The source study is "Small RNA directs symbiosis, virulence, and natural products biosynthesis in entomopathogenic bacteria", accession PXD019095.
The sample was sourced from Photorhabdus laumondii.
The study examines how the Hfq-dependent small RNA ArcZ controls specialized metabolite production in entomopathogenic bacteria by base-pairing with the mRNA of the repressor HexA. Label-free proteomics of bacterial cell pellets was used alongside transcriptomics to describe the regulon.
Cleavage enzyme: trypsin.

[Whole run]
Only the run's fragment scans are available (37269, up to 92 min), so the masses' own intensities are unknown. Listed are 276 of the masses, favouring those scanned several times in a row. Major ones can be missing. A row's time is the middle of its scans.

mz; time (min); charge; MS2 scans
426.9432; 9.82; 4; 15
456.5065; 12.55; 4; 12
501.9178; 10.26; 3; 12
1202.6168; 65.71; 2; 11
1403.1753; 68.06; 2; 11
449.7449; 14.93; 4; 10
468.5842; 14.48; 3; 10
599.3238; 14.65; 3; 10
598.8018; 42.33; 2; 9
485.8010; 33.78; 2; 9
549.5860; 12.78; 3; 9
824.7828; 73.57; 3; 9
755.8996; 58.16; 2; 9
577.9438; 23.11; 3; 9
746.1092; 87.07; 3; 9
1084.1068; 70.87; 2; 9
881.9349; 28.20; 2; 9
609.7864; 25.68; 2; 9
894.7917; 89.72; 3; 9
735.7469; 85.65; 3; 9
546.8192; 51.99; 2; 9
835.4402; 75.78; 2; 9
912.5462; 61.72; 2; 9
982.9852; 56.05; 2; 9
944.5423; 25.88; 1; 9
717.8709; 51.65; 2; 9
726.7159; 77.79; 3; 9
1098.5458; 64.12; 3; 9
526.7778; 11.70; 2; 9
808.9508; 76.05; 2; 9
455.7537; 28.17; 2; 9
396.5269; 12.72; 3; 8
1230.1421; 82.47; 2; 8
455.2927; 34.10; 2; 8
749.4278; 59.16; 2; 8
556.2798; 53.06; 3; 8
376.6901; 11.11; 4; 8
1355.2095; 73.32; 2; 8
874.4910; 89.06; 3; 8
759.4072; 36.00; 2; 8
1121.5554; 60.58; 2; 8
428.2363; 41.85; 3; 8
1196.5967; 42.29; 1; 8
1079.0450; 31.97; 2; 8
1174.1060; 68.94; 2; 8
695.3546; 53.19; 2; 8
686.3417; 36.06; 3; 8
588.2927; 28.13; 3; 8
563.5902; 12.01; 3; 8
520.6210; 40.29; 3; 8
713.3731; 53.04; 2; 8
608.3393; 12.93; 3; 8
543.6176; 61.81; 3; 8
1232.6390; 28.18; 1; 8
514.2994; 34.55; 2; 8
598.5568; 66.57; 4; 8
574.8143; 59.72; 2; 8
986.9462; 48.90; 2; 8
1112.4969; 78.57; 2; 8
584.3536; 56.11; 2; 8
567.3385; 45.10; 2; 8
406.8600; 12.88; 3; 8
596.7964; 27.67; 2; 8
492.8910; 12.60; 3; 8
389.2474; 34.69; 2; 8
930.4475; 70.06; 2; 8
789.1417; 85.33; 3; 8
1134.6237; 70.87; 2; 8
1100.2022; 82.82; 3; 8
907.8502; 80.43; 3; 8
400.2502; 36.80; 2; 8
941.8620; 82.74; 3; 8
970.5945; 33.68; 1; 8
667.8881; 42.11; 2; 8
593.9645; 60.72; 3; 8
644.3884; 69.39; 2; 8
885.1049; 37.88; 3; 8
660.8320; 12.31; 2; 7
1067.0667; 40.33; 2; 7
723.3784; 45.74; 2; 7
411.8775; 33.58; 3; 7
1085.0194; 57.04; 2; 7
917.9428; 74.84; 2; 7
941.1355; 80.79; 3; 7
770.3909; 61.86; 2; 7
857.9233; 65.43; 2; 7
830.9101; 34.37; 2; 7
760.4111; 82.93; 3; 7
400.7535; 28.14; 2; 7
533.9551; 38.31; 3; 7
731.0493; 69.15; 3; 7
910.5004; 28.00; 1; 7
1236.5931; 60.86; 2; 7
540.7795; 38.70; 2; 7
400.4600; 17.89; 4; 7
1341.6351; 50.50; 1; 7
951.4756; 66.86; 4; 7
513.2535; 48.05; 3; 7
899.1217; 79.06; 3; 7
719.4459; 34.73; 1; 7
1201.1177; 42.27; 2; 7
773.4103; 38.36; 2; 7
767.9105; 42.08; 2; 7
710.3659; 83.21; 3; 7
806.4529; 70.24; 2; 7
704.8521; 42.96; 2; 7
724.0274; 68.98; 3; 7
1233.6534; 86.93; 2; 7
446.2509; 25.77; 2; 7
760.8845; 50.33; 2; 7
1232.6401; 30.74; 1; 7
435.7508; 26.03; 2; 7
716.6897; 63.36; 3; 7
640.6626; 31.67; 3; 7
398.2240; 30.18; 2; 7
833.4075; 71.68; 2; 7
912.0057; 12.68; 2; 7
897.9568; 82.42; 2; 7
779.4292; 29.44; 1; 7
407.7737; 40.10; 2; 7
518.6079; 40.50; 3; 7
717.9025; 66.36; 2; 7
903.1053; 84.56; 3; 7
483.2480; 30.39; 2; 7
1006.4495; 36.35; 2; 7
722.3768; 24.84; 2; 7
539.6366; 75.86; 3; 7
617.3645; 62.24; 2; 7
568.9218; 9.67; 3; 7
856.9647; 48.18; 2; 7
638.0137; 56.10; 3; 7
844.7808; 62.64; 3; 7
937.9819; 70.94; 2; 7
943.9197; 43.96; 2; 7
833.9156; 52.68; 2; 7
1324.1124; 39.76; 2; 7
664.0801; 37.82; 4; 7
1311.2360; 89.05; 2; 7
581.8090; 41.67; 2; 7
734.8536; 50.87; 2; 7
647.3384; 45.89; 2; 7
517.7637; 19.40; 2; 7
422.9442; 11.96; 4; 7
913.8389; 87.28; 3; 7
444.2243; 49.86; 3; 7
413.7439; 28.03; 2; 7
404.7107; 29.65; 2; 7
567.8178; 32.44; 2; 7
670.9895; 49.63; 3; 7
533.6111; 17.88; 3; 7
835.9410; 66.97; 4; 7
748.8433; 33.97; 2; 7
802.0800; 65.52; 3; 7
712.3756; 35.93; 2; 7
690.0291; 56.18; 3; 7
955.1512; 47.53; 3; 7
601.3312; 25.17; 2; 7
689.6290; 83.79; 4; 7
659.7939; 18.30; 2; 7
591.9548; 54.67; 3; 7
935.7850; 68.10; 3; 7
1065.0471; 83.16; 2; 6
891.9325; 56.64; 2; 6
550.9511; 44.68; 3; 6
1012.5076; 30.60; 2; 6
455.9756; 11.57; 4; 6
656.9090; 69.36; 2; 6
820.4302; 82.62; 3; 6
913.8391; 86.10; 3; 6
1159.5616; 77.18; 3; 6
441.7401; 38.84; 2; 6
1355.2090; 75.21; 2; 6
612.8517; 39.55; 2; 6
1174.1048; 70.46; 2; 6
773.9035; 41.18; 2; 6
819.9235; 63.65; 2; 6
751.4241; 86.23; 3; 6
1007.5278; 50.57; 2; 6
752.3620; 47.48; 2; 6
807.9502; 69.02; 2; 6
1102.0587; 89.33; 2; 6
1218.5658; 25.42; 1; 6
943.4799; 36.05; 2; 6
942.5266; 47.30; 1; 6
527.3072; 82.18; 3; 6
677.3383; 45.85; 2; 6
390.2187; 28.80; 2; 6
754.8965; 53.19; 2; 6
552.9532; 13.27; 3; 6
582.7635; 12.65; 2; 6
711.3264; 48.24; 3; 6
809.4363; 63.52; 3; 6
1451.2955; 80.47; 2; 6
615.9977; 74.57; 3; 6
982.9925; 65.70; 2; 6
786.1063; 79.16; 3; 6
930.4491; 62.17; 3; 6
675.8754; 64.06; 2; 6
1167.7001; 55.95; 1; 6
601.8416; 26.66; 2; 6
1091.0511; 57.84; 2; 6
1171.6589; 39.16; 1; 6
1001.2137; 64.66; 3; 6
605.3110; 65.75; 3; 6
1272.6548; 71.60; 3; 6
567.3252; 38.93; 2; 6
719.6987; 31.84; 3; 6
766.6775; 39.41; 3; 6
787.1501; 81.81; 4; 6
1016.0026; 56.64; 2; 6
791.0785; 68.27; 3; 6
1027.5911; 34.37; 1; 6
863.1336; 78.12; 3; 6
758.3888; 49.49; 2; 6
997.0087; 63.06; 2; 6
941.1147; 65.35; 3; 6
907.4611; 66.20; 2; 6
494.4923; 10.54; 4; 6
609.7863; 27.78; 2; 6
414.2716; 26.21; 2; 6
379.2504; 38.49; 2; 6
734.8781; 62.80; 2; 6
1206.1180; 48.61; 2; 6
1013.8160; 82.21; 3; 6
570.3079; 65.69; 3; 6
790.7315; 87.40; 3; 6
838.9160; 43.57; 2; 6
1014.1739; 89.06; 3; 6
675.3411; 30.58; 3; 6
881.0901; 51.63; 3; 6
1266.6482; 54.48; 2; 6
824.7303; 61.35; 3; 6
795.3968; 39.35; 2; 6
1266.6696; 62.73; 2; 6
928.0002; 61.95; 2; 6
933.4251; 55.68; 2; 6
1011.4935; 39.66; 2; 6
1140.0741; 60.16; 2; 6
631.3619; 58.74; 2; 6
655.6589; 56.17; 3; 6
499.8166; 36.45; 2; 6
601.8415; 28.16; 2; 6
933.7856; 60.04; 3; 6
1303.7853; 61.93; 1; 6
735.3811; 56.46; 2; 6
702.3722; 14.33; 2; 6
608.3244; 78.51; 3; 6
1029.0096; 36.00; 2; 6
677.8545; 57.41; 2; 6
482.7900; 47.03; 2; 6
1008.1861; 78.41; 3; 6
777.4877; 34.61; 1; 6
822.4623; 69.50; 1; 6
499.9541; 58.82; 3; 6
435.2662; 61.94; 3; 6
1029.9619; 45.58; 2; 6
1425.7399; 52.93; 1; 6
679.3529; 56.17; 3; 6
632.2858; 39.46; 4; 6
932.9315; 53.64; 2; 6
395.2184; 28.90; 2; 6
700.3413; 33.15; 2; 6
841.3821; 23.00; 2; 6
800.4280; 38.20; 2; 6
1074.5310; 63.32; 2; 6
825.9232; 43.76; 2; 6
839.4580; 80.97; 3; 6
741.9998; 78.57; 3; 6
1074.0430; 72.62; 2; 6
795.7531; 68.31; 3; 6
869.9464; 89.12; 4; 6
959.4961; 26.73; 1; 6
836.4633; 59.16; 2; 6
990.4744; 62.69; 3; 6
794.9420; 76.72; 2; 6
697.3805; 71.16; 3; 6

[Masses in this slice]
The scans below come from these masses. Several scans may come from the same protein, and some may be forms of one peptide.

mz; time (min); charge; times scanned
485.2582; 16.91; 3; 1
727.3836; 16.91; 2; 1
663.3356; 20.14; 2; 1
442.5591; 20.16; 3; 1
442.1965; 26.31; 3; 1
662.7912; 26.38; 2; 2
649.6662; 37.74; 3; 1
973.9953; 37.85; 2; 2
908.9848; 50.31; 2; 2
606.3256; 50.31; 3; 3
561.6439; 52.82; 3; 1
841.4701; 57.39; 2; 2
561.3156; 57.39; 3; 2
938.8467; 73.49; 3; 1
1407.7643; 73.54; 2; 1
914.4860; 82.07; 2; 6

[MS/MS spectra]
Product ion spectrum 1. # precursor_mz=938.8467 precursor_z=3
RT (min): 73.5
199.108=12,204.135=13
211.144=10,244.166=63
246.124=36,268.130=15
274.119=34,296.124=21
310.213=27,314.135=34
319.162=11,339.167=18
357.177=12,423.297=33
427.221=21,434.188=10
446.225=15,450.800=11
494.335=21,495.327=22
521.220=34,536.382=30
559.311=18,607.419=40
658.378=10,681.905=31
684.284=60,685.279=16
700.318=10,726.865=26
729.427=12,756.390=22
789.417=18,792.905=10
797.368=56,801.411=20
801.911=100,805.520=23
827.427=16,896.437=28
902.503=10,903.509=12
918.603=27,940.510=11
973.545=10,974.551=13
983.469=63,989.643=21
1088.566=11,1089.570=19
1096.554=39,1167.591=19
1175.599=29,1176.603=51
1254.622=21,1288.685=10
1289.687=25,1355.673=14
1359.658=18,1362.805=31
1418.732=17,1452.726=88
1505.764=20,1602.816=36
Call: LPVLIAPTIASTNAPTSALSVIYSDDGK
Match confidence: secure, 99%
Protein: Glycerol dehydrogenase (GPY51_23010, A0A6L9JRX2)
Annotated peaks: 199.11 = internal-PT; 204.14 = y2; 211.14 = b2; 310.21 = b3; 319.16 = y3; 357.18 = internal-APTS; 423.30 = b4; 434.19 = y4; 494.34 = internal-PVLIA; 521.22 = y5; 536.38 = b5; 607.42 = b6; 684.28 = y6; 685.28 = y6 isotope; 726.87 = y14++; 797.37 = y7; 805.52 = b8; 896.44 = y8; 918.60 = b9; 983.47 = y9; 989.64 = b10; 1096.55 = y10; 1167.59 = y11; 1254.62 = y12; 1355.67 = y13; 1362.81 = b14; 1452.73 = y14; 1505.76 = y15-H2O
Probable co-eluting peptide: SWPSELSDAIMVISDPK (2+), giving 244.17 = y2; 274.12 = b2; 446.23 = y4; 559.31 = y5; 658.38 = y6; 789.42 = y7; 902.50 = y8; 973.55 = y9; 1088.57 = y10; 1175.60 = y11; 1288.69 = y12

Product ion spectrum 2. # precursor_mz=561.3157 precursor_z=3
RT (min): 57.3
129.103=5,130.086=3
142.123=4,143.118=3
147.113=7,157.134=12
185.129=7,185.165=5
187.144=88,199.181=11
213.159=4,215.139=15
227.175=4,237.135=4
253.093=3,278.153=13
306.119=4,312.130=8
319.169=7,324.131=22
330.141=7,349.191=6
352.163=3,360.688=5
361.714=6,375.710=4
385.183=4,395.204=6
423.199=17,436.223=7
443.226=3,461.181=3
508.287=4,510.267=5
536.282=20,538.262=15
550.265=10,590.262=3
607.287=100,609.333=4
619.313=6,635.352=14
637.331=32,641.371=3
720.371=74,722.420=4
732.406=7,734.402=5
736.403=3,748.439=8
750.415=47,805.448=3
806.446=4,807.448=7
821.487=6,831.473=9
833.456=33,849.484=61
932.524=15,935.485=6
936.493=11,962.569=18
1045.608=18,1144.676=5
Call: TIADHVLVIIGNSAMK
Match confidence: secure, 99%
Protein: Glycerol dehydrogenase (GPY51_23010, A0A6L9JRX2)
Annotated peaks: 129.10 = y1-H2O; 130.09 = y1-NH3; 147.11 = y1; 157.13 = internal-IA-CO; 185.13 = internal-IA; 185.17 = internal-VL-CO; 187.14 = a2; 199.18 = internal-II-CO; 213.16 = internal-VL; 215.14 = b2; 227.18 = internal-II; 237.14 = internal-HV; 253.09 = internal-DH; 278.15 = y2; 319.17 = b6++; 324.13 = internal-ADH; 330.14 = internal-GNSA; 349.19 = y3; 352.16 = internal-DHV; 360.69 = y7++; 375.71 = b7++; 423.20 = internal-ADHV; 436.22 = y4; 510.27 = a5; 538.26 = b5; 550.27 = y5; 590.26 = y6-NH3; 607.29 = y6; 609.33 = a6; 637.33 = b6; 641.37 = y12++; 720.37 = y7; 722.42 = a7; 732.41 = b7-H2O; 734.40 = y14++; 750.42 = b7; 821.49 = a8; 831.47 = b8-H2O; 833.46 = y8; 849.48 = b8; 932.52 = y9; 962.57 = b9; 1045.61 = y10; 1144.68 = y11

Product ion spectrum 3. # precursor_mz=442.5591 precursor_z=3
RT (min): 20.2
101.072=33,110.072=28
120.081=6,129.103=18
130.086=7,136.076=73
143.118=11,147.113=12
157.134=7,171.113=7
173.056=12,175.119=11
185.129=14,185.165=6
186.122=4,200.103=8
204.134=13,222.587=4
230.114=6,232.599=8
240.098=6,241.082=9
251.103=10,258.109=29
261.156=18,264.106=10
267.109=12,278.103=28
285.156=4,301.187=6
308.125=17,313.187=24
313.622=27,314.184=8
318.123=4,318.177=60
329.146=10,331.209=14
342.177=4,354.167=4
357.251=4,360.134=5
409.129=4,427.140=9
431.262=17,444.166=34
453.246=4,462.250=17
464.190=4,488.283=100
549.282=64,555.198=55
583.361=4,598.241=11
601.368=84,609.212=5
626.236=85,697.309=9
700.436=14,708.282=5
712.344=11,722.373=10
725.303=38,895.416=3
Call: HEC(+57.02)QAVIGIGGGK
Match confidence: secure, 99%
Protein: Glycerol dehydrogenase (GPY51_23010, A0A6L9JRX2)
Annotated peaks: 101.07 = imm. Q; 110.07 = imm. H; 129.10 = y1-H2O; 130.09 = y1-NH3; 143.12 = internal-AV-CO; 147.11 = y1; 171.11 = internal-AV; 186.12 = y2-H2O; 200.10 = internal-QA; 204.13 = y2; 261.16 = y3; 267.11 = b2; 278.10 = b4++; 285.16 = internal-GIGG; 301.19 = y7++; 313.62 = b5++; 318.18 = y4; 360.13 = internal-C(+57.02)QA; 409.13 = b3-H2O; 427.14 = b3; 431.26 = y5; 488.28 = y6; 555.20 = b4; 598.24 = a5; 601.37 = y7; 609.21 = b5-NH3; 626.24 = b5; 697.31 = a6; 700.44 = y8; 708.28 = b6-NH3; 725.30 = b6; 895.42 = b8

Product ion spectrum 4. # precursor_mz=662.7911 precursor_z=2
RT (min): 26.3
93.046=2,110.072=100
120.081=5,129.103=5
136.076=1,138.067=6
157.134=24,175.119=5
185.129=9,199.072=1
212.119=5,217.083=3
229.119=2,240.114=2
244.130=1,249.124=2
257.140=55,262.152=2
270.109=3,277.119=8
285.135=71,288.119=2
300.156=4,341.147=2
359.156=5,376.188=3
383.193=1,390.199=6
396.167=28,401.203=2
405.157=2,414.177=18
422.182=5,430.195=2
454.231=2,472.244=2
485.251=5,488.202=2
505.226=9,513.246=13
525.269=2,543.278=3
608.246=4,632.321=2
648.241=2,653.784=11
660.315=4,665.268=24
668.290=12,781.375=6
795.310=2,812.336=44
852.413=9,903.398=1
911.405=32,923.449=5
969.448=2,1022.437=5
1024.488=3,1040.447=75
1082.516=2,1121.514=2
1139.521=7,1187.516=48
Call: HFEVFGGEC(+57.02)SR
Match confidence: secure, 99%
Protein: Glycerol dehydrogenase (GPY51_23010, A0A6L9JRX2)
Annotated peaks: 110.07 = imm. H; 120.08 = imm. F; 175.12 = y1; 229.12 = internal-EV; 249.12 = internal-FE-CO; 257.14 = a2; 262.15 = y2; 277.12 = internal-FE; 285.14 = b2; 376.19 = internal-FEV; 396.17 = b3-H2O; 405.16 = y3-NH3; 414.18 = b3; 422.18 = y3; 485.25 = a4; 513.25 = b4; 608.25 = y5; 632.32 = a5; 648.24 = y6-NH3; 653.78 = precursor-H2O++; 660.32 = b5; 665.27 = y6; 795.31 = y7-NH3; 812.34 = y7; 903.40 = b8; 911.41 = y8; 1022.44 = y9-H2O; 1040.45 = y9; 1187.52 = y10
Probable co-eluting peptide: AIDTAAIYNNEK (2+), giving 185.13 = b2; 300.16 = b3; 390.20 = y3; 401.20 = b4; 472.24 = b5; 543.28 = b6

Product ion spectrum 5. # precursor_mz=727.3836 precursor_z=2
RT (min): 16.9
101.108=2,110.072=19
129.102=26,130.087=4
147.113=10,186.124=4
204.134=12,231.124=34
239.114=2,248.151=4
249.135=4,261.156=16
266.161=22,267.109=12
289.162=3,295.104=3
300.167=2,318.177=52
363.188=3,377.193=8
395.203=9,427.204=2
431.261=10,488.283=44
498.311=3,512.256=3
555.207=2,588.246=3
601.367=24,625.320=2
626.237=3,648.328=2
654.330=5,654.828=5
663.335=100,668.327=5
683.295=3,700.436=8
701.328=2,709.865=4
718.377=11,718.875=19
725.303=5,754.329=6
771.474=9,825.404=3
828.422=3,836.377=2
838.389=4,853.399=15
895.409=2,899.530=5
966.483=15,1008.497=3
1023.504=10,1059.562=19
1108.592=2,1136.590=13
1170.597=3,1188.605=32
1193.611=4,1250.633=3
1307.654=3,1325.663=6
Against scan 3, the neutral mass is about 128.10 Da heavier. Shared peaks include that scan's y1, y2, y3, y4, y5, y6, y7 and y8. Moved by the same mass: that scan's b2 to 395.20 (b3 here), b4 to 683.30 (b5 here), b5 to 754.33 (b6 here), b6 to 853.40 (b7 here), b8 to 1023.50 (b9 here).
Call: KHEC(+57.02)QAVIGIGGGK
Match confidence: secure, 99%
Protein: Glycerol dehydrogenase (GPY51_23010, A0A6L9JRX2)
Annotated peaks: 101.11 = a1; 110.07 = imm. H; 129.10 = y1-H2O; 130.09 = y1-NH3; 147.11 = y1; 186.12 = y2-H2O; 204.13 = y2; 239.11 = internal-HE-CO; 248.15 = b2-H2O; 249.14 = b2-NH3; 261.16 = y3; 266.16 = b2; 267.11 = internal-HE; 300.17 = y4-H2O; 318.18 = y4; 377.19 = b3-H2O; 395.20 = b3; 427.20 = b7++; 431.26 = y5; 488.28 = y6; 512.26 = b9++; 555.21 = internal-HEC(+57.02)Q; 601.37 = y7; 654.33 = b13++; 654.83 = y13-NH3++; 663.34 = y13++; 683.30 = b5; 700.44 = y8; 718.38 = precursor-H2O++; 718.88 = precursor-NH3++; 754.33 = b6; 771.47 = y9; 825.40 = a7; 836.38 = b7-NH3; 853.40 = b7; 899.53 = y10; 966.48 = b8; 1023.50 = b9; 1059.56 = y11; 1108.59 = a10; 1136.59 = b10; 1170.60 = y12-H2O; 1188.61 = y12; 1193.61 = b11; 1250.63 = b12; 1307.65 = b13; 1325.66 = y13

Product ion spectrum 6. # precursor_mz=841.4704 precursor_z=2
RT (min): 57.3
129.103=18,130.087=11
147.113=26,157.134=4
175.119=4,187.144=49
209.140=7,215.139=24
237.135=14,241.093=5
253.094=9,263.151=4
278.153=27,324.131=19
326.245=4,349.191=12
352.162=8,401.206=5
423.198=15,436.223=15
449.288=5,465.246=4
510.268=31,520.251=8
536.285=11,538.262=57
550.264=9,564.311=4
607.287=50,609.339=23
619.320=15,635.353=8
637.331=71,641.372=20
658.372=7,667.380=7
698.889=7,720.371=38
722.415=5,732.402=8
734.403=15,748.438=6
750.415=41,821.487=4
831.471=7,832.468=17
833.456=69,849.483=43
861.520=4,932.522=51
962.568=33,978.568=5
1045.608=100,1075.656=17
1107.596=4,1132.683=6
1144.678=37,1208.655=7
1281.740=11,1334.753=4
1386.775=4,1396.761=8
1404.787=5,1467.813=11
Same neutral mass as scan 2, in a different charge state and at about the same time. The peaks in common include that scan's y6, y7, y8, y9, y10, y11, y12++ and y14++.
Call: TIADHVLVIIGNSAMK
Match confidence: secure, 99%
Protein: Glycerol dehydrogenase (GPY51_23010, A0A6L9JRX2)
Annotated peaks: 129.10 = y1-H2O; 130.09 = y1-NH3; 147.11 = y1; 187.14 = a2; 209.14 = internal-HV-CO; 215.14 = b2; 237.14 = internal-HV; 253.09 = internal-DH; 278.15 = y2; 324.13 = internal-ADH; 326.25 = internal-LVI; 349.19 = y3; 352.16 = internal-DHV; 401.21 = b4; 423.20 = internal-ADHV; 436.22 = y4; 449.29 = internal-HVLV; 465.25 = internal-DHVL; 510.27 = a5; 520.25 = b5-H2O; 538.26 = b5; 550.26 = y5; 607.29 = y6; 609.34 = a6; 619.32 = b6-H2O; 637.33 = b6; 641.37 = y12++; 658.37 = b13-H2O++; 667.38 = b13++; 698.89 = y13++; 720.37 = y7; 722.42 = a7; 732.40 = b7-H2O; 734.40 = y14++; 750.42 = b7; 821.49 = a8; 831.47 = b8-H2O; 832.47 = precursor-H2O++; 833.46 = y8; 849.48 = b8; 932.52 = y9; 962.57 = b9; 1045.61 = y10; 1075.66 = b10; 1132.68 = b11; 1144.68 = y11; 1281.74 = y12; 1386.78 = b14-H2O; 1396.76 = y13; 1404.79 = b14; 1467.81 = y14

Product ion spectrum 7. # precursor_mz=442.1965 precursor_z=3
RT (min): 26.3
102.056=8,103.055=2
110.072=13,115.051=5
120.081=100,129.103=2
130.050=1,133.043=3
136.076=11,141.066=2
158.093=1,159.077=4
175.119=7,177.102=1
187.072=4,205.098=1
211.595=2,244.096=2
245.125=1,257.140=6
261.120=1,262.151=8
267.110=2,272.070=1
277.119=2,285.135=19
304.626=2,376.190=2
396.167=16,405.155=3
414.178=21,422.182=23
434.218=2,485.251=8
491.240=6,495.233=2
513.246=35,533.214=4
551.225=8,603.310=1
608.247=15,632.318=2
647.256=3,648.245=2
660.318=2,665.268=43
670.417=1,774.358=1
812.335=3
Same neutral mass as scan 4, in a different charge state and at about the same time. The peaks in common include that scan's b4, b5, y1, y2, y3, y5, y6 and y7.
Call: HFEVFGGEC(+57.02)SR
Match confidence: secure, 99%
Protein: Glycerol dehydrogenase (GPY51_23010, A0A6L9JRX2)
Annotated peaks: 102.06 = imm. E; 110.07 = imm. H; 115.05 = internal-GG; 120.08 = imm. F; 133.04 = imm. C(cam); 158.09 = y1-NH3; 159.08 = internal-GE-CO; 175.12 = y1; 177.10 = internal-FG-CO; 187.07 = internal-GE; 205.10 = internal-FG; 211.60 = y3++; 244.10 = internal-GGE; 245.13 = y2-NH3; 257.14 = a2; 262.15 = y2; 267.11 = y4-H2O++; 277.12 = internal-FE; 285.14 = b2; 304.63 = y5++; 376.19 = internal-FEV; 396.17 = b3-H2O; 405.16 = y3-NH3; 414.18 = b3; 422.18 = y3; 485.25 = a4; 495.23 = b4-H2O; 513.25 = b4; 533.21 = y4-H2O; 551.23 = y4; 608.25 = y5; 632.32 = a5; 647.26 = y6-H2O; 648.25 = y6-NH3; 660.32 = b5; 665.27 = y6; 774.36 = b7; 812.34 = y7

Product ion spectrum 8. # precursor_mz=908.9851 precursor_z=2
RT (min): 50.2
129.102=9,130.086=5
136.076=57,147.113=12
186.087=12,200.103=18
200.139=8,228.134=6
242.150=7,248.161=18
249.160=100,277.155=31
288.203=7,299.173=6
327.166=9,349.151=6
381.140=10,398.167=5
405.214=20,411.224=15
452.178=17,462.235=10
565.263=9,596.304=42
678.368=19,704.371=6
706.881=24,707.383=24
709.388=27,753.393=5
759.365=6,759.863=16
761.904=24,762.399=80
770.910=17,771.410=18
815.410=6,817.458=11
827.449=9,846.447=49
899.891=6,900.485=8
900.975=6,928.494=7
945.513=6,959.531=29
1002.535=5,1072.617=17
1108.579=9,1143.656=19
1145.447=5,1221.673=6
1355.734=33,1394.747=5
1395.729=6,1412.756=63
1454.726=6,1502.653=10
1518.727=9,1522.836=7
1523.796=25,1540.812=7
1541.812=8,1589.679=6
Call: YIQGPDALLHIGQYTK
Match confidence: secure, 99%
Protein: Glycerol dehydrogenase (GPY51_23010, A0A6L9JRX2)
Annotated peaks: 129.10 = y1-H2O; 130.09 = y1-NH3; 136.08 = imm. Y; 147.11 = y1; 186.09 = internal-QG; 242.15 = internal-IQ; 248.16 = y2; 249.16 = a2; 277.16 = b2; 299.17 = internal-IQG; 349.15 = internal-GQY; 398.17 = internal-QGPD; 405.21 = b3; 411.22 = y3; 462.24 = b4; 596.30 = y5; 678.37 = y12++; 706.88 = y13++; 707.38 = y13++ isotope; 709.39 = y6; 761.90 = y14-H2O++; 762.40 = y14-NH3++; 770.91 = y14++; 771.41 = y14++ isotope; 827.45 = y15++; 846.45 = y7; 959.53 = y8; 1072.62 = y9; 1108.58 = b10; 1143.66 = y10; 1221.67 = b11; 1355.73 = y12; 1394.75 = y13-H2O; 1395.73 = y13-NH3; 1412.76 = y13; 1523.80 = y14-NH3; 1540.81 = y14; 1541.81 = y14 isotope

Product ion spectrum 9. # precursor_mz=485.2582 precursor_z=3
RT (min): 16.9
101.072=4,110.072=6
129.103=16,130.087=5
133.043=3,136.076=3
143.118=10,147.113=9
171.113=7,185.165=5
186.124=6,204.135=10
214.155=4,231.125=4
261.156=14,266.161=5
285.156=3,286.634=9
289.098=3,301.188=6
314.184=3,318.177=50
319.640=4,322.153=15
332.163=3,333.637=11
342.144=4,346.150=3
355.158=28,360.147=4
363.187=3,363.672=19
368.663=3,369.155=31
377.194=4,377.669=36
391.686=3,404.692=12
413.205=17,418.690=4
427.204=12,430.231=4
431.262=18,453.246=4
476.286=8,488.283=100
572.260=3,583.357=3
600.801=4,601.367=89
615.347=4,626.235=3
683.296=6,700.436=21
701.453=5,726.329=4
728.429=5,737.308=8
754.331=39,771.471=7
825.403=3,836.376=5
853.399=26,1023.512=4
The same neutral mass as scan 5, at another charge and at about the same time. Shared peaks include that scan's y2, y3, y4, y5, y6, y7, y8 and y9.
Call: KHEC(+57.02)QAVIGIGGGK
Match confidence: secure, 99%
Protein: Glycerol dehydrogenase (GPY51_23010, A0A6L9JRX2)
Annotated peaks: 101.07 = imm. Q; 110.07 = imm. H; 129.10 = y1-H2O; 130.09 = y1-NH3; 133.04 = imm. C(cam); 143.12 = internal-AV-CO; 147.11 = y1; 171.11 = internal-AV; 186.12 = y2-H2O; 204.14 = y2; 261.16 = y3; 266.16 = b2; 285.16 = internal-GIGG; 289.10 = internal-C(+57.02)Q; 301.19 = y7++; 318.18 = y4; 333.64 = b5-NH3++; 368.66 = b6-H2O++; 369.16 = b6-NH3++; 377.19 = b3-H2O; 377.67 = b6++; 418.69 = b7-NH3++; 427.20 = b7++; 431.26 = y5; 488.28 = y6; 601.37 = y7; 683.30 = b5; 700.44 = y8; 726.33 = a6; 737.31 = b6-NH3; 754.33 = b6; 771.47 = y9; 825.40 = a7; 836.38 = b7-NH3; 853.40 = b7; 1023.51 = b9

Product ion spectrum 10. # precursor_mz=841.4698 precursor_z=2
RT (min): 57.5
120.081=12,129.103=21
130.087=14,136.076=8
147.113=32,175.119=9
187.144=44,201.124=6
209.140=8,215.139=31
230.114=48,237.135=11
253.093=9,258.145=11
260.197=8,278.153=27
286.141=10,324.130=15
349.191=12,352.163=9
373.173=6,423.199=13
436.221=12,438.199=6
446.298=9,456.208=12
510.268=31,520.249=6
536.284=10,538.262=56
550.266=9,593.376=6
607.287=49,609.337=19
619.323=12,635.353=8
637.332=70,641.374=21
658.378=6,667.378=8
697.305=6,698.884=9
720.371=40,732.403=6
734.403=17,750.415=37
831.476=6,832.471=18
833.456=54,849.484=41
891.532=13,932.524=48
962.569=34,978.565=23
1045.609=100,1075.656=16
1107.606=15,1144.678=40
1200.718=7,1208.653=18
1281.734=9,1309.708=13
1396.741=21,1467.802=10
Same neutral mass as scan 2, at another charge and at about the same time. Shared peaks include that scan's y6, y7, y8, y9, y10, y11, y12++ and y14++.
Call: TIADHVLVIIGNSAMK
Match confidence: secure, 99%
Protein: Glycerol dehydrogenase (GPY51_23010, A0A6L9JRX2)
Annotated peaks: 129.10 = y1-H2O; 130.09 = y1-NH3; 147.11 = y1; 187.14 = a2; 209.14 = internal-HV-CO; 215.14 = b2; 237.14 = internal-HV; 253.09 = internal-DH; 278.15 = y2; 324.13 = internal-ADH; 349.19 = y3; 352.16 = internal-DHV; 423.20 = internal-ADHV; 436.22 = y4; 510.27 = a5; 520.25 = b5-H2O; 538.26 = b5; 550.27 = y5; 607.29 = y6; 609.34 = a6; 619.32 = b6-H2O; 637.33 = b6; 641.37 = y12++; 658.38 = b13-H2O++; 667.38 = b13++; 698.88 = y13++; 720.37 = y7; 732.40 = b7-H2O; 734.40 = y14++; 750.42 = b7; 831.48 = b8-H2O; 832.47 = precursor-H2O++; 833.46 = y8; 849.48 = b8; 932.52 = y9; 962.57 = b9; 1045.61 = y10; 1075.66 = b10; 1144.68 = y11; 1281.73 = y12; 1467.80 = y14
Probable co-eluting peptide: DGISTTESGLQFSVLK (2+), giving 260.20 = y2; 286.14 = b3; 373.17 = b4; 446.30 = y4; 891.53 = y8; 978.57 = y9; 1107.61 = y10; 1208.65 = y11; 1309.71 = y12; 1396.74 = y13

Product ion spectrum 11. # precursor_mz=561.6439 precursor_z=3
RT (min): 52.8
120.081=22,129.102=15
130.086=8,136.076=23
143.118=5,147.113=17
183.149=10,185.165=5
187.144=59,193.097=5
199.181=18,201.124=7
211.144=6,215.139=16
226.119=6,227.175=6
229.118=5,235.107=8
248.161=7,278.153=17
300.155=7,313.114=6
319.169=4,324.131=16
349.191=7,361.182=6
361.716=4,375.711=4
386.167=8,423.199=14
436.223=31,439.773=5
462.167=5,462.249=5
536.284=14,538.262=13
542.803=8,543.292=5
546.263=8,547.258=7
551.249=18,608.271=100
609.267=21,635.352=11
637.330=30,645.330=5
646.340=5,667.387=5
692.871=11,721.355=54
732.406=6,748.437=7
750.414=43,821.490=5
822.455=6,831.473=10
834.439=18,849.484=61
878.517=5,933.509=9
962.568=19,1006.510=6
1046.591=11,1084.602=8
Compared with scan 6, the neutral mass is about 0.98 Da heavier. Recurring here: scan 6's b6, b7, b8, b9, y1, y2, y3 and y4. Moved by the same mass: scan 6's y5 to 551.25, y6 to 608.27, y7 to 721.36, y8 to 834.44, y9 to 933.51.
Call: TIADHVLVIIGN(+0.98)SAMK
Match confidence: secure, 99%
Protein: Glycerol dehydrogenase (GPY51_23010, A0A6L9JRX2)
Annotated peaks: 129.10 = y1-H2O; 130.09 = y1-NH3; 147.11 = y1; 187.14 = a2; 199.18 = internal-II-CO; 215.14 = b2; 227.18 = internal-II; 278.15 = y2; 300.16 = internal-IAD; 319.17 = b6++; 324.13 = internal-ADH; 349.19 = y3; 361.18 = y7++; 375.71 = b7++; 423.20 = internal-ADHV; 436.22 = y4; 538.26 = b5; 551.25 = y5; 608.27 = y6; 609.27 = y6 isotope; 637.33 = b6; 721.36 = y7; 732.41 = b7-H2O; 750.41 = b7; 821.49 = a8; 831.47 = b8-H2O; 834.44 = y8; 849.48 = b8; 933.51 = y9; 962.57 = b9; 1046.59 = y10

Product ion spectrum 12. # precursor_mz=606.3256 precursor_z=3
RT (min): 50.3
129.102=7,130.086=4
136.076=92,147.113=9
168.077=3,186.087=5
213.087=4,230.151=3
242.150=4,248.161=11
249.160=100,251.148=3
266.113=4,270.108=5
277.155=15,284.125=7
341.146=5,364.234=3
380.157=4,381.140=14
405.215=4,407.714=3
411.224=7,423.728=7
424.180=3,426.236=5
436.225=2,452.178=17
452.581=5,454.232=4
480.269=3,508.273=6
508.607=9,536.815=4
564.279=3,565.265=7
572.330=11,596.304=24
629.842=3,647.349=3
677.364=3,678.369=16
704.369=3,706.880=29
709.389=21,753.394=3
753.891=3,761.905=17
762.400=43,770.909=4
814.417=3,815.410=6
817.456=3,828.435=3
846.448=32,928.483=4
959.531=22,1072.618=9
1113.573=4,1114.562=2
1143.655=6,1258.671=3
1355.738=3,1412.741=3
Same neutral mass as scan 8, at another charge and at about the same time. Shared peaks include that scan's y8, y9, y10, y12, y12++, y13, y13++ and y14++.
Call: YIQGPDALLHIGQYTK
Match confidence: secure, 99%
Protein: Glycerol dehydrogenase (GPY51_23010, A0A6L9JRX2)
Annotated peaks: 129.10 = y1-H2O; 130.09 = y1-NH3; 136.08 = imm. Y; 147.11 = y1; 186.09 = internal-QG; 213.09 = internal-PD; 230.15 = y2-H2O; 242.15 = internal-IQ; 248.16 = y2; 249.16 = a2; 251.15 = internal-LH; 270.11 = internal-GPD; 277.16 = b2; 284.13 = internal-PDA; 341.15 = internal-GPDA; 364.23 = internal-LLH; 405.22 = b3; 411.22 = y3; 423.73 = y7++; 436.23 = internal-HIGQ; 480.27 = y8++; 536.82 = y9++; 572.33 = y10++; 596.30 = y5; 629.84 = y11++; 647.35 = internal-PDALLH; 678.37 = y12++; 706.88 = y13++; 709.39 = y6; 761.91 = y14-H2O++; 762.40 = y14-NH3++; 770.91 = y14++; 828.44 = y7-H2O; 846.45 = y7; 959.53 = y8; 1072.62 = y9; 1143.66 = y10; 1258.67 = y11; 1355.74 = y12; 1412.74 = y13

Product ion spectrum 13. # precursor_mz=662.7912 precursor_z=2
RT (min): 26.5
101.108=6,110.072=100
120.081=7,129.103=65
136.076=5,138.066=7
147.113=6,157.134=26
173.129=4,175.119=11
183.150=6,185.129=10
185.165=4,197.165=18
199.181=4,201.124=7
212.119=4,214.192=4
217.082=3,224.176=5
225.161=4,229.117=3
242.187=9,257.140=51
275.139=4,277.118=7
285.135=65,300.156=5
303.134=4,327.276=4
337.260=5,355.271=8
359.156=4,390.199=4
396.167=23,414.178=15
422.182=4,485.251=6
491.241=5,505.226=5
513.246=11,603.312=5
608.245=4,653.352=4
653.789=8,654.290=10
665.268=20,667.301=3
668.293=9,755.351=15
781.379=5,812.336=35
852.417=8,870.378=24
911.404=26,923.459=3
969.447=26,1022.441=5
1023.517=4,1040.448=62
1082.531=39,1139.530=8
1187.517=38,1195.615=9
The same neutral mass as scan 7, in a different charge state and at about the same time. Recurring here: that scan's b2, b3, b4, y1, y3, y5, y6 and y7.
Call: HFEVFGGEC(+57.02)SR
Match confidence: secure, 99%
Protein: Glycerol dehydrogenase (GPY51_23010, A0A6L9JRX2)
Annotated peaks: 110.07 = imm. H; 120.08 = imm. F; 175.12 = y1; 201.12 = internal-EV-CO; 229.12 = internal-EV; 257.14 = a2; 277.12 = internal-FE; 285.14 = b2; 396.17 = b3-H2O; 414.18 = b3; 422.18 = y3; 485.25 = a4; 513.25 = b4; 608.25 = y5; 653.79 = precursor-H2O++; 654.29 = precursor-H2O++ isotope; 665.27 = y6; 812.34 = y7; 911.40 = y8; 1022.44 = y9-H2O; 1040.45 = y9; 1187.52 = y10
Probable co-eluting peptide: KIIVDTYGGMAR (2+), giving 242.19 = b2; 355.27 = b3; 491.24 = y5; 755.35 = y7; 870.38 = y8; 969.45 = y9; 1082.53 = y10; 1195.62 = y11

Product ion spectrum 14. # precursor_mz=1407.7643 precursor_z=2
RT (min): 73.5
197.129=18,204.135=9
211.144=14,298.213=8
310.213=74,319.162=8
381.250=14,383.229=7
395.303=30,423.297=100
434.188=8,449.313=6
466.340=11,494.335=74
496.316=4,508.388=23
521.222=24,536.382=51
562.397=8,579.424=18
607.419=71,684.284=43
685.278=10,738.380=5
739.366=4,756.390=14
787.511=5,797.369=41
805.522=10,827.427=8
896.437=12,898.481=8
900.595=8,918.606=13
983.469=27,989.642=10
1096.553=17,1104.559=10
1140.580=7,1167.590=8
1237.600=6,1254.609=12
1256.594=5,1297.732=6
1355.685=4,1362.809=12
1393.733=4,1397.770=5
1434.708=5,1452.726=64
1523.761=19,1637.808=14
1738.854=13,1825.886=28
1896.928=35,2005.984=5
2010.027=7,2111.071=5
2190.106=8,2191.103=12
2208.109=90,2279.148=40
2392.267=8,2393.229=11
The same neutral mass as scan 1, at another charge and at about the same time. Recurring here: scan 1's y5, y6, y7, y8, y9, y10, y11 and y14.
Call: LPVLIAPTIASTNAPTSALSVIYSDDGK
Match confidence: secure, 99%
Protein: Glycerol dehydrogenase (GPY51_23010, A0A6L9JRX2)
Annotated peaks: 197.13 = internal-PV; 204.14 = y2; 211.14 = b2; 298.21 = internal-LIA; 310.21 = b3; 319.16 = y3; 383.23 = internal-IAPT; 395.30 = a4; 423.30 = b4; 434.19 = y4; 494.34 = internal-PVLIA; 508.39 = a5; 521.22 = y5; 536.38 = b5; 579.42 = a6; 607.42 = b6; 684.28 = y6; 685.28 = y6 isotope; 787.51 = b8-H2O; 797.37 = y7; 805.52 = b8; 896.44 = y8; 900.60 = b9-H2O; 918.61 = b9; 983.47 = y9; 989.64 = b10; 1096.55 = y10; 1104.56 = y22++; 1167.59 = y11; 1237.60 = y12-NH3; 1362.81 = b14; 1434.71 = y14-H2O; 1452.73 = y14; 1523.76 = y15; 1637.81 = y16; 1738.85 = y17; 1825.89 = y18; 1896.93 = y19; 2111.07 = y21; 2190.11 = y22-H2O; 2191.10 = y22-H2O isotope; 2208.11 = y22; 2279.15 = y23

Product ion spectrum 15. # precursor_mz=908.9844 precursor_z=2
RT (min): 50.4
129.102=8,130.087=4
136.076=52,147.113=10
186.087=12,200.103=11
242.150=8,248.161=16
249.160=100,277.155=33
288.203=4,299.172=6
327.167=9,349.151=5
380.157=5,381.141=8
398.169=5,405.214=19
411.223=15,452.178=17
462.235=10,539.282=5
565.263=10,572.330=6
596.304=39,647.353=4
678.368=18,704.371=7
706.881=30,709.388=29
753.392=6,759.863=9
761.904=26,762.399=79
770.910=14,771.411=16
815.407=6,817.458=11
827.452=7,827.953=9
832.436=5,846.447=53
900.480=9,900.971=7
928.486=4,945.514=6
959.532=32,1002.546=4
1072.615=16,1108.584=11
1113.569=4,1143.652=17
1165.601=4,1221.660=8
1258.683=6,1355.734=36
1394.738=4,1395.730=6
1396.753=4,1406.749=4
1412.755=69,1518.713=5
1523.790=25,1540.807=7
The same neutral mass as scan 12, in a different charge state and at about the same time. Recurring here: that scan's y10, y10++, y11, y12, y12++, y13, y13++ and y14++.
Call: YIQGPDALLHIGQYTK
Match confidence: secure, 99%
Protein: Glycerol dehydrogenase (GPY51_23010, A0A6L9JRX2)
Annotated peaks: 129.10 = y1-H2O; 130.09 = y1-NH3; 136.08 = imm. Y; 147.11 = y1; 186.09 = internal-QG; 242.15 = internal-IQ; 248.16 = y2; 249.16 = a2; 277.16 = b2; 299.17 = internal-IQG; 349.15 = internal-GQY; 398.17 = internal-QGPD; 405.21 = b3; 411.22 = y3; 462.24 = b4; 539.28 = y4; 572.33 = y10++; 596.30 = y5; 647.35 = internal-PDALLH; 678.37 = y12++; 706.88 = y13++; 709.39 = y6; 761.90 = y14-H2O++; 762.40 = y14-NH3++; 770.91 = y14++; 771.41 = y14++ isotope; 827.45 = y15++; 827.95 = y15++ isotope; 846.45 = y7; 959.53 = y8; 1072.62 = y9; 1108.58 = b10; 1143.65 = y10; 1221.66 = b11; 1258.68 = y11; 1355.73 = y12; 1394.74 = y13-H2O; 1395.73 = y13-NH3; 1396.75 = y13-NH3 isotope; 1406.75 = b13; 1412.76 = y13; 1523.79 = y14-NH3; 1540.81 = y14

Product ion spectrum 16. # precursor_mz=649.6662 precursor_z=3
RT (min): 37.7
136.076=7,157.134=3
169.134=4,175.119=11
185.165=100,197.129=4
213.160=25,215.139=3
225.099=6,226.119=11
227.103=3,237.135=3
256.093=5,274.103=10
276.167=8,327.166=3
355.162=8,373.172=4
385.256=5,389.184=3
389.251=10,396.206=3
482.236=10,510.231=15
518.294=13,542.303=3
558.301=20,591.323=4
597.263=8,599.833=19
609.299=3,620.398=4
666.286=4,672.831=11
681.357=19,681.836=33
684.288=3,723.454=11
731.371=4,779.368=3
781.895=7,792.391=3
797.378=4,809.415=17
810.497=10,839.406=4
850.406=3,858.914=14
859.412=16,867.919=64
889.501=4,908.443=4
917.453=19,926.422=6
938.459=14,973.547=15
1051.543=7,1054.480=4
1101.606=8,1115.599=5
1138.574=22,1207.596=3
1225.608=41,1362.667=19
Call: LVGDTVHSSLEQYEITR
Match confidence: secure, 99%
Protein: Glycerol dehydrogenase (GPY51_23010, A0A6L9JRX2)
Annotated peaks: 136.08 = imm. Y; 175.12 = y1; 185.17 = a2; 197.13 = internal-IT-H2O; 213.16 = b2; 215.14 = internal-IT; 225.10 = internal-HS; 237.14 = internal-VH; 256.09 = internal-GDT-H2O; 274.10 = internal-GDT; 276.17 = y2; 373.17 = internal-VGDT; 389.25 = y3; 396.21 = b8-H2O++; 518.29 = y4; 672.83 = y11-H2O++; 681.36 = y5; 681.84 = y11++; 731.37 = y12++; 781.90 = y13++; 792.39 = y6-NH3; 809.42 = b8; 839.41 = y14++; 858.91 = y15-H2O++; 859.41 = y15-NH3++; 867.92 = y15++; 908.44 = y16-H2O++; 917.45 = y16++; 938.46 = y7; 1051.54 = y8; 1138.57 = b11; 1207.60 = y10-H2O; 1225.61 = y10; 1362.67 = y11

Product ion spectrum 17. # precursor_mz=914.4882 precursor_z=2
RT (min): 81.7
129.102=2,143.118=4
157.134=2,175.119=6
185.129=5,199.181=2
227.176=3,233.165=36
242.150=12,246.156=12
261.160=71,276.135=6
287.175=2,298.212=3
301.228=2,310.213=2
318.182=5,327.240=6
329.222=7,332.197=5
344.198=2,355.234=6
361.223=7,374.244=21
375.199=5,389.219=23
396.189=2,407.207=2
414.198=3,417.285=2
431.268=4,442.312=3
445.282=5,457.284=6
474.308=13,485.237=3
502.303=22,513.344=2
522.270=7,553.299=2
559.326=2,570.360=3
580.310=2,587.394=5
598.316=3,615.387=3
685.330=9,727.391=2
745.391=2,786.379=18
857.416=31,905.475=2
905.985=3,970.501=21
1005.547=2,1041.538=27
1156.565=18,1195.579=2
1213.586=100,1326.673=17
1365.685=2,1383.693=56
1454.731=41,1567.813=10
Call: FLIAGIGDALATYFEAR
Match confidence: secure, 99%
Protein: Glycerol dehydrogenase (GPY51_23010, A0A6L9JRX2)
Annotated peaks: 157.13 = internal-IA-CO; 175.12 = y1; 185.13 = internal-IA; 199.18 = internal-LI-CO; 227.18 = internal-LI; 233.17 = a2; 242.15 = internal-IAG; 246.16 = y2; 261.16 = b2; 298.21 = internal-LIA; 355.23 = internal-LIAG; 374.24 = b3; 375.20 = y3; 417.29 = a4; 445.28 = b4; 474.31 = a5; 502.30 = b5; 522.27 = y4; 587.39 = a6; 615.39 = b6; 685.33 = y5; 786.38 = y6; 857.42 = y7; 905.48 = precursor-H2O++; 905.99 = precursor-H2O++ isotope; 970.50 = y8; 1041.54 = y9; 1156.57 = y10; 1195.58 = y11-H2O; 1213.59 = y11; 1326.67 = y12; 1365.69 = y13-H2O; 1383.69 = y13; 1454.73 = y14; 1567.81 = y15

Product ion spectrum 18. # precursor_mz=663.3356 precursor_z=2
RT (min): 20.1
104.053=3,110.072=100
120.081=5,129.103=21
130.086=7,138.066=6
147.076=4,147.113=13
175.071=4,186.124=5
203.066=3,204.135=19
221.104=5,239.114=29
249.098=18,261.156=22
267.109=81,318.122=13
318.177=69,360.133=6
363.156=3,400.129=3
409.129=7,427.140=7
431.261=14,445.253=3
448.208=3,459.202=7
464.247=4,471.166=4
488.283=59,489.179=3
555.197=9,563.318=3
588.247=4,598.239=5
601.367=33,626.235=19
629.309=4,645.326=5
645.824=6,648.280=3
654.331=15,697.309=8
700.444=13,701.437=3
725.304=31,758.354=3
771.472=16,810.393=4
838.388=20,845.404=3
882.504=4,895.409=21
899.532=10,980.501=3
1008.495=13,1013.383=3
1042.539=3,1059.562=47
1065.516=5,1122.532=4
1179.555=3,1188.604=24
The same neutral mass as scan 3, at another charge and at about the same time. Shared peaks include that scan's b8, y1, y2, y3, y4, y5, y6 and y7.
Call: HEC(+57.02)QAVIGIGGGK
Match confidence: secure, 99%
Protein: Glycerol dehydrogenase (GPY51_23010, A0A6L9JRX2)
Annotated peaks: 110.07 = imm. H; 129.10 = y1-H2O; 130.09 = y1-NH3; 147.11 = y1; 186.12 = y2-H2O; 204.14 = y2; 239.11 = a2; 249.10 = b2-H2O; 261.16 = y3; 267.11 = b2; 318.18 = y4; 360.13 = internal-C(+57.02)QA; 363.16 = b6++; 409.13 = b3-H2O; 427.14 = b3; 431.26 = y5; 448.21 = b8++; 459.20 = internal-C(+57.02)QAV; 488.28 = y6; 489.18 = internal-EC(+57.02)QA; 555.20 = b4; 598.24 = a5; 601.37 = y7; 626.24 = b5; 654.33 = precursor-H2O++; 697.31 = a6; 725.30 = b6; 771.47 = y9; 810.39 = a7; 838.39 = b7; 882.50 = y10-NH3; 895.41 = b8; 899.53 = y10; 980.50 = a9; 1008.50 = b9; 1042.54 = y11-NH3; 1059.56 = y11; 1065.52 = b10; 1122.53 = b11; 1179.56 = b12; 1188.60 = y12

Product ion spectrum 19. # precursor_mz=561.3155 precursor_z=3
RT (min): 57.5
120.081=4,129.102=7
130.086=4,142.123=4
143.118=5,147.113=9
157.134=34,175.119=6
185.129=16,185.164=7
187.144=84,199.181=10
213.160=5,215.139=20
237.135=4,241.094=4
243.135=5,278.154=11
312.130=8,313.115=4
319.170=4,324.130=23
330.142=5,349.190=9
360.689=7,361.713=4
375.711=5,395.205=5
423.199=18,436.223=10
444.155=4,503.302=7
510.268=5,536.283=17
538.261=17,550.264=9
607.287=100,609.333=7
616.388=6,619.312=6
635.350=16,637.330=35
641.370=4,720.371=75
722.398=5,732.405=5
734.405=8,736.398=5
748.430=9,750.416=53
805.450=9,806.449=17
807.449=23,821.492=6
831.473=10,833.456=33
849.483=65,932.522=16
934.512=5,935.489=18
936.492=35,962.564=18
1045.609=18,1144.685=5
Same neutral mass as scan 10, at another charge and at about the same time. Shared peaks include scan 10's y6, y7, y8, y9, y10, y11, y12++ and y14++.
Call: TIADHVLVIIGNSAMK
Match confidence: secure, 99%
Protein: Glycerol dehydrogenase (GPY51_23010, A0A6L9JRX2)
Annotated peaks: 129.10 = y1-H2O; 130.09 = y1-NH3; 147.11 = y1; 157.13 = internal-IA-CO; 185.13 = internal-IA; 185.16 = internal-VL-CO; 187.14 = a2; 213.16 = internal-VL; 215.14 = b2; 237.14 = internal-HV; 278.15 = y2; 319.17 = b6++; 324.13 = internal-ADH; 330.14 = internal-GNSA; 349.19 = y3; 360.69 = y7++; 375.71 = b7++; 423.20 = internal-ADHV; 436.22 = y4; 510.27 = a5; 538.26 = b5; 550.26 = y5; 607.29 = y6; 609.33 = a6; 637.33 = b6; 641.37 = y12++; 720.37 = y7; 732.41 = b7-H2O; 734.41 = y14++; 750.42 = b7; 821.49 = a8; 831.47 = b8-H2O; 833.46 = y8; 849.48 = b8; 932.52 = y9; 962.56 = b9; 1045.61 = y10; 1144.69 = y11

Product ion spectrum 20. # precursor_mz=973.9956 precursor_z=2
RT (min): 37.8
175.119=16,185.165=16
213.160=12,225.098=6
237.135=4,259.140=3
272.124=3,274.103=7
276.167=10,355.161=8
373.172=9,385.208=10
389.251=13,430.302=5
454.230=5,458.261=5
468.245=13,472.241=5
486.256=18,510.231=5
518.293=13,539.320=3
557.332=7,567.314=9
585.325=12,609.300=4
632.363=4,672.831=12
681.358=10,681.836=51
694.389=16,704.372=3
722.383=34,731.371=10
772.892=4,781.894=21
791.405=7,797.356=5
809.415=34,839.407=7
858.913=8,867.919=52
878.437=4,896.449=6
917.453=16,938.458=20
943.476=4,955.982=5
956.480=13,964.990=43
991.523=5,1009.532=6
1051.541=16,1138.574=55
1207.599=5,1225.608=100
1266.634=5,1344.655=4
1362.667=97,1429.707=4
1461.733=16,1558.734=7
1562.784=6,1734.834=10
Same neutral mass as scan 16, in a different charge state and at about the same time. The peaks in common include scan 16's y10, y11, y11++, y12++, y13++, y14++, y15++ and y16++.
Call: LVGDTVHSSLEQYEITR
Match confidence: secure, 99%
Protein: Glycerol dehydrogenase (GPY51_23010, A0A6L9JRX2)
Annotated peaks: 175.12 = y1; 185.17 = a2; 213.16 = b2; 225.10 = internal-HS; 237.14 = internal-VH; 259.14 = y2-NH3; 272.12 = internal-VGD; 274.10 = internal-GDT; 276.17 = y2; 373.17 = internal-VGDT; 385.21 = b4; 389.25 = y3; 458.26 = a5; 468.25 = b5-H2O; 486.26 = b5; 518.29 = y4; 557.33 = a6; 567.31 = b6-H2O; 585.33 = b6; 672.83 = y11-H2O++; 681.36 = y5; 681.84 = y11++; 694.39 = a7; 704.37 = b7-H2O; 722.38 = b7; 731.37 = y12++; 772.89 = y13-H2O++; 781.89 = y13++; 791.41 = b8-H2O; 809.42 = b8; 839.41 = y14++; 858.91 = y15-H2O++; 867.92 = y15++; 878.44 = b9-H2O; 896.45 = b9; 917.45 = y16++; 938.46 = y7; 964.99 = precursor-H2O++; 991.52 = b10-H2O; 1009.53 = b10; 1051.54 = y8; 1138.57 = b11; 1207.60 = y10-H2O; 1225.61 = y10; 1266.63 = b12; 1344.66 = y11-H2O; 1362.67 = y11; 1429.71 = b13; 1461.73 = y12; 1558.73 = b14; 1562.78 = y13; 1734.83 = y15

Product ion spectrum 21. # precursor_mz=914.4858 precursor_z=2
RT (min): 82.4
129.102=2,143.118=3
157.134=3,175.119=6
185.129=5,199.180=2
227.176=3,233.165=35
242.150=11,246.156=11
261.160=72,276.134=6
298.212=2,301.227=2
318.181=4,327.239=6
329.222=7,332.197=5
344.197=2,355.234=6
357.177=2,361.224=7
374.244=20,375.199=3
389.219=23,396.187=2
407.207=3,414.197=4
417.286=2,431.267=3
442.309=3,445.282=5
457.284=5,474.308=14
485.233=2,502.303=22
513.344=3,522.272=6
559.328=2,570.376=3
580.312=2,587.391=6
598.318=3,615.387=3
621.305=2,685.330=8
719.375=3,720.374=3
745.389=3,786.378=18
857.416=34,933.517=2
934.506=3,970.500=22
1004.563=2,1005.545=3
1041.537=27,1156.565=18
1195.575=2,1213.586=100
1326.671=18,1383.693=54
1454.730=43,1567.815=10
The same precursor as scan 17. Shared peaks include scan 17's y8, y9, y10, y11, y12, y13, y14 and y15.
Call: FLIAGIGDALATYFEAR
Match confidence: secure, 99%
Protein: Glycerol dehydrogenase (GPY51_23010, A0A6L9JRX2)
Annotated peaks: 157.13 = internal-IA-CO; 175.12 = y1; 185.13 = internal-IA; 199.18 = internal-LI-CO; 227.18 = internal-LI; 233.17 = a2; 242.15 = internal-IAG; 246.16 = y2; 261.16 = b2; 298.21 = internal-LIA; 355.23 = internal-LIAG; 357.18 = internal-IGDA; 374.24 = b3; 375.20 = y3; 417.29 = a4; 445.28 = b4; 474.31 = a5; 502.30 = b5; 522.27 = y4; 587.39 = a6; 615.39 = b6; 685.33 = y5; 786.38 = y6; 857.42 = y7; 970.50 = y8; 1041.54 = y9; 1156.57 = y10; 1195.58 = y11-H2O; 1213.59 = y11; 1326.67 = y12; 1383.69 = y13; 1454.73 = y14; 1567.82 = y15

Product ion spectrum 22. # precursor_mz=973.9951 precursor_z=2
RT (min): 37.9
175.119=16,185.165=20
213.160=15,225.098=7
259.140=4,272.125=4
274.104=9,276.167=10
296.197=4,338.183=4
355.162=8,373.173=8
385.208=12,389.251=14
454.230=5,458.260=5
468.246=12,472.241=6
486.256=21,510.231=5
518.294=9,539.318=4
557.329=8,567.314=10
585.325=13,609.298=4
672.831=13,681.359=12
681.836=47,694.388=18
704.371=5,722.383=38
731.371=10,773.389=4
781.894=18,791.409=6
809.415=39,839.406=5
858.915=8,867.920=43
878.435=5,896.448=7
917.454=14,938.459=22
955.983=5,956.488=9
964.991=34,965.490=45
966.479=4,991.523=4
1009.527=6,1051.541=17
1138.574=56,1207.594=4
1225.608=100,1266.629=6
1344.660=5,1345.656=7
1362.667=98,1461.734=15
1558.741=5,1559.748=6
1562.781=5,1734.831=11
Same precursor as scan 20 and at about the same time. Shared peaks include scan 20's y12, y12++, y13, y13++, y14++, y15, y15++ and y16++.
Call: LVGDTVHSSLEQYEITR
Match confidence: secure, 99%
Protein: Glycerol dehydrogenase (GPY51_23010, A0A6L9JRX2)
Annotated peaks: 175.12 = y1; 185.17 = a2; 213.16 = b2; 225.10 = internal-HS; 259.14 = y2-NH3; 272.13 = internal-VGD; 274.10 = internal-GDT; 276.17 = y2; 338.18 = internal-TVH; 373.17 = internal-VGDT; 385.21 = b4; 389.25 = y3; 458.26 = a5; 468.25 = b5-H2O; 486.26 = b5; 518.29 = y4; 557.33 = a6; 567.31 = b6-H2O; 585.33 = b6; 672.83 = y11-H2O++; 681.36 = y5; 681.84 = y11++; 694.39 = a7; 704.37 = b7-H2O; 722.38 = b7; 731.37 = y12++; 773.39 = y13-NH3++; 781.89 = y13++; 791.41 = b8-H2O; 809.42 = b8; 839.41 = y14++; 858.92 = y15-H2O++; 867.92 = y15++; 878.44 = b9-H2O; 896.45 = b9; 917.45 = y16++; 938.46 = y7; 964.99 = precursor-H2O++; 965.49 = precursor-NH3++; 991.52 = b10-H2O; 1009.53 = b10; 1051.54 = y8; 1138.57 = b11; 1207.59 = y10-H2O; 1225.61 = y10; 1266.63 = b12; 1344.66 = y11-H2O; 1345.66 = y11-H2O isotope; 1362.67 = y11; 1461.73 = y12; 1558.74 = b14; 1559.75 = b14 isotope; 1562.78 = y13; 1734.83 = y15

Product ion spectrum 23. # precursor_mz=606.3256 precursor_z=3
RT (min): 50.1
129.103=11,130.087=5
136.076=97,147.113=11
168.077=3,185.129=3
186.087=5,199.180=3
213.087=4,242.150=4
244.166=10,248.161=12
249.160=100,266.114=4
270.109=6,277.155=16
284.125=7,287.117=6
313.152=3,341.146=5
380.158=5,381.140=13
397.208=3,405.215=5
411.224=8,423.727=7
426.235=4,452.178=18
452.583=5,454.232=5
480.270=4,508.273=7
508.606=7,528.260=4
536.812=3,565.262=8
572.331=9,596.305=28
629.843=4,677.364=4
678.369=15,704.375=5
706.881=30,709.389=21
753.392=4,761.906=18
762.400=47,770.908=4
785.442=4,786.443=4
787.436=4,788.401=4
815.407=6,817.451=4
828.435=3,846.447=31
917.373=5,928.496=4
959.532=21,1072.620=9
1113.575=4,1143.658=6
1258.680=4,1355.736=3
Same precursor as scan 12 and at about the same time. Recurring here: scan 12's y10, y10++, y11, y11++, y12, y12++, y13++ and y14++.
Call: YIQGPDALLHIGQYTK
Match confidence: secure, 99%
Protein: Glycerol dehydrogenase (GPY51_23010, A0A6L9JRX2)
Annotated peaks: 129.10 = y1-H2O; 130.09 = y1-NH3; 136.08 = imm. Y; 147.11 = y1; 185.13 = internal-AL; 186.09 = internal-QG; 213.09 = internal-PD; 242.15 = internal-IQ; 248.16 = y2; 249.16 = a2; 270.11 = internal-GPD; 277.16 = b2; 284.13 = internal-PDA; 341.15 = internal-GPDA; 397.21 = internal-PDAL; 405.22 = b3; 411.22 = y3; 423.73 = y7++; 480.27 = y8++; 536.81 = y9++; 572.33 = y10++; 596.31 = y5; 629.84 = y11++; 678.37 = y12++; 706.88 = y13++; 709.39 = y6; 761.91 = y14-H2O++; 762.40 = y14-NH3++; 770.91 = y14++; 828.44 = y7-H2O; 846.45 = y7; 959.53 = y8; 1072.62 = y9; 1143.66 = y10; 1258.68 = y11; 1355.74 = y12

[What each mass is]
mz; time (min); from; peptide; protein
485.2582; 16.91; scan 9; KHEC(+57.02)QAVIGIGGGK; Glycerol dehydrogenase (A0A6L9JRX2)
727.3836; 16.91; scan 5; KHEC(+57.02)QAVIGIGGGK; Glycerol dehydrogenase (A0A6L9JRX2)
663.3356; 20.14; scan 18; HEC(+57.02)QAVIGIGGGK; Glycerol dehydrogenase (A0A6L9JRX2)
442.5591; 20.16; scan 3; HEC(+57.02)QAVIGIGGGK; Glycerol dehydrogenase (A0A6L9JRX2)
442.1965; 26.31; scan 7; HFEVFGGEC(+57.02)SR; Glycerol dehydrogenase (A0A6L9JRX2)
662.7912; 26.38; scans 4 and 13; HFEVFGGEC(+57.02)SR; Glycerol dehydrogenase (A0A6L9JRX2)
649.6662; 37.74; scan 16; LVGDTVHSSLEQYEITR; Glycerol dehydrogenase (A0A6L9JRX2)
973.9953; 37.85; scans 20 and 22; LVGDTVHSSLEQYEITR; Glycerol dehydrogenase (A0A6L9JRX2)
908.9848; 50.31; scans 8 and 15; YIQGPDALLHIGQYTK; Glycerol dehydrogenase (A0A6L9JRX2)
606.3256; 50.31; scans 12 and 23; YIQGPDALLHIGQYTK; Glycerol dehydrogenase (A0A6L9JRX2)
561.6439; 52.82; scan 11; TIADHVLVIIGN(+0.98)SAMK; Glycerol dehydrogenase (A0A6L9JRX2)
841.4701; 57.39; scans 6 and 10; TIADHVLVIIGNSAMK; Glycerol dehydrogenase (A0A6L9JRX2)
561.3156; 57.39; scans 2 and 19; TIADHVLVIIGNSAMK; Glycerol dehydrogenase (A0A6L9JRX2)
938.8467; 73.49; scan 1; LPVLIAPTIASTNAPTSALSVIYSDDGK; Glycerol dehydrogenase (A0A6L9JRX2)
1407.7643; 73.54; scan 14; LPVLIAPTIASTNAPTSALSVIYSDDGK; Glycerol dehydrogenase (A0A6L9JRX2)
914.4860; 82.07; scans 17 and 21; FLIAGIGDALATYFEAR; Glycerol dehydrogenase (A0A6L9JRX2)

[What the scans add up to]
- Scans 1, 2, 3, 4, 5, 6, 7, 8, 9, 10, 11, 12, 13, 14, 15, 16, 17, 18, 19, 20, 21, 22 and 23: 8 peptides of Glycerol dehydrogenase (GPY51_23010, A0A6L9JRX2). These scans cover residues 11-70, 82-95, 109-136 and 164-180 of its 366 residues.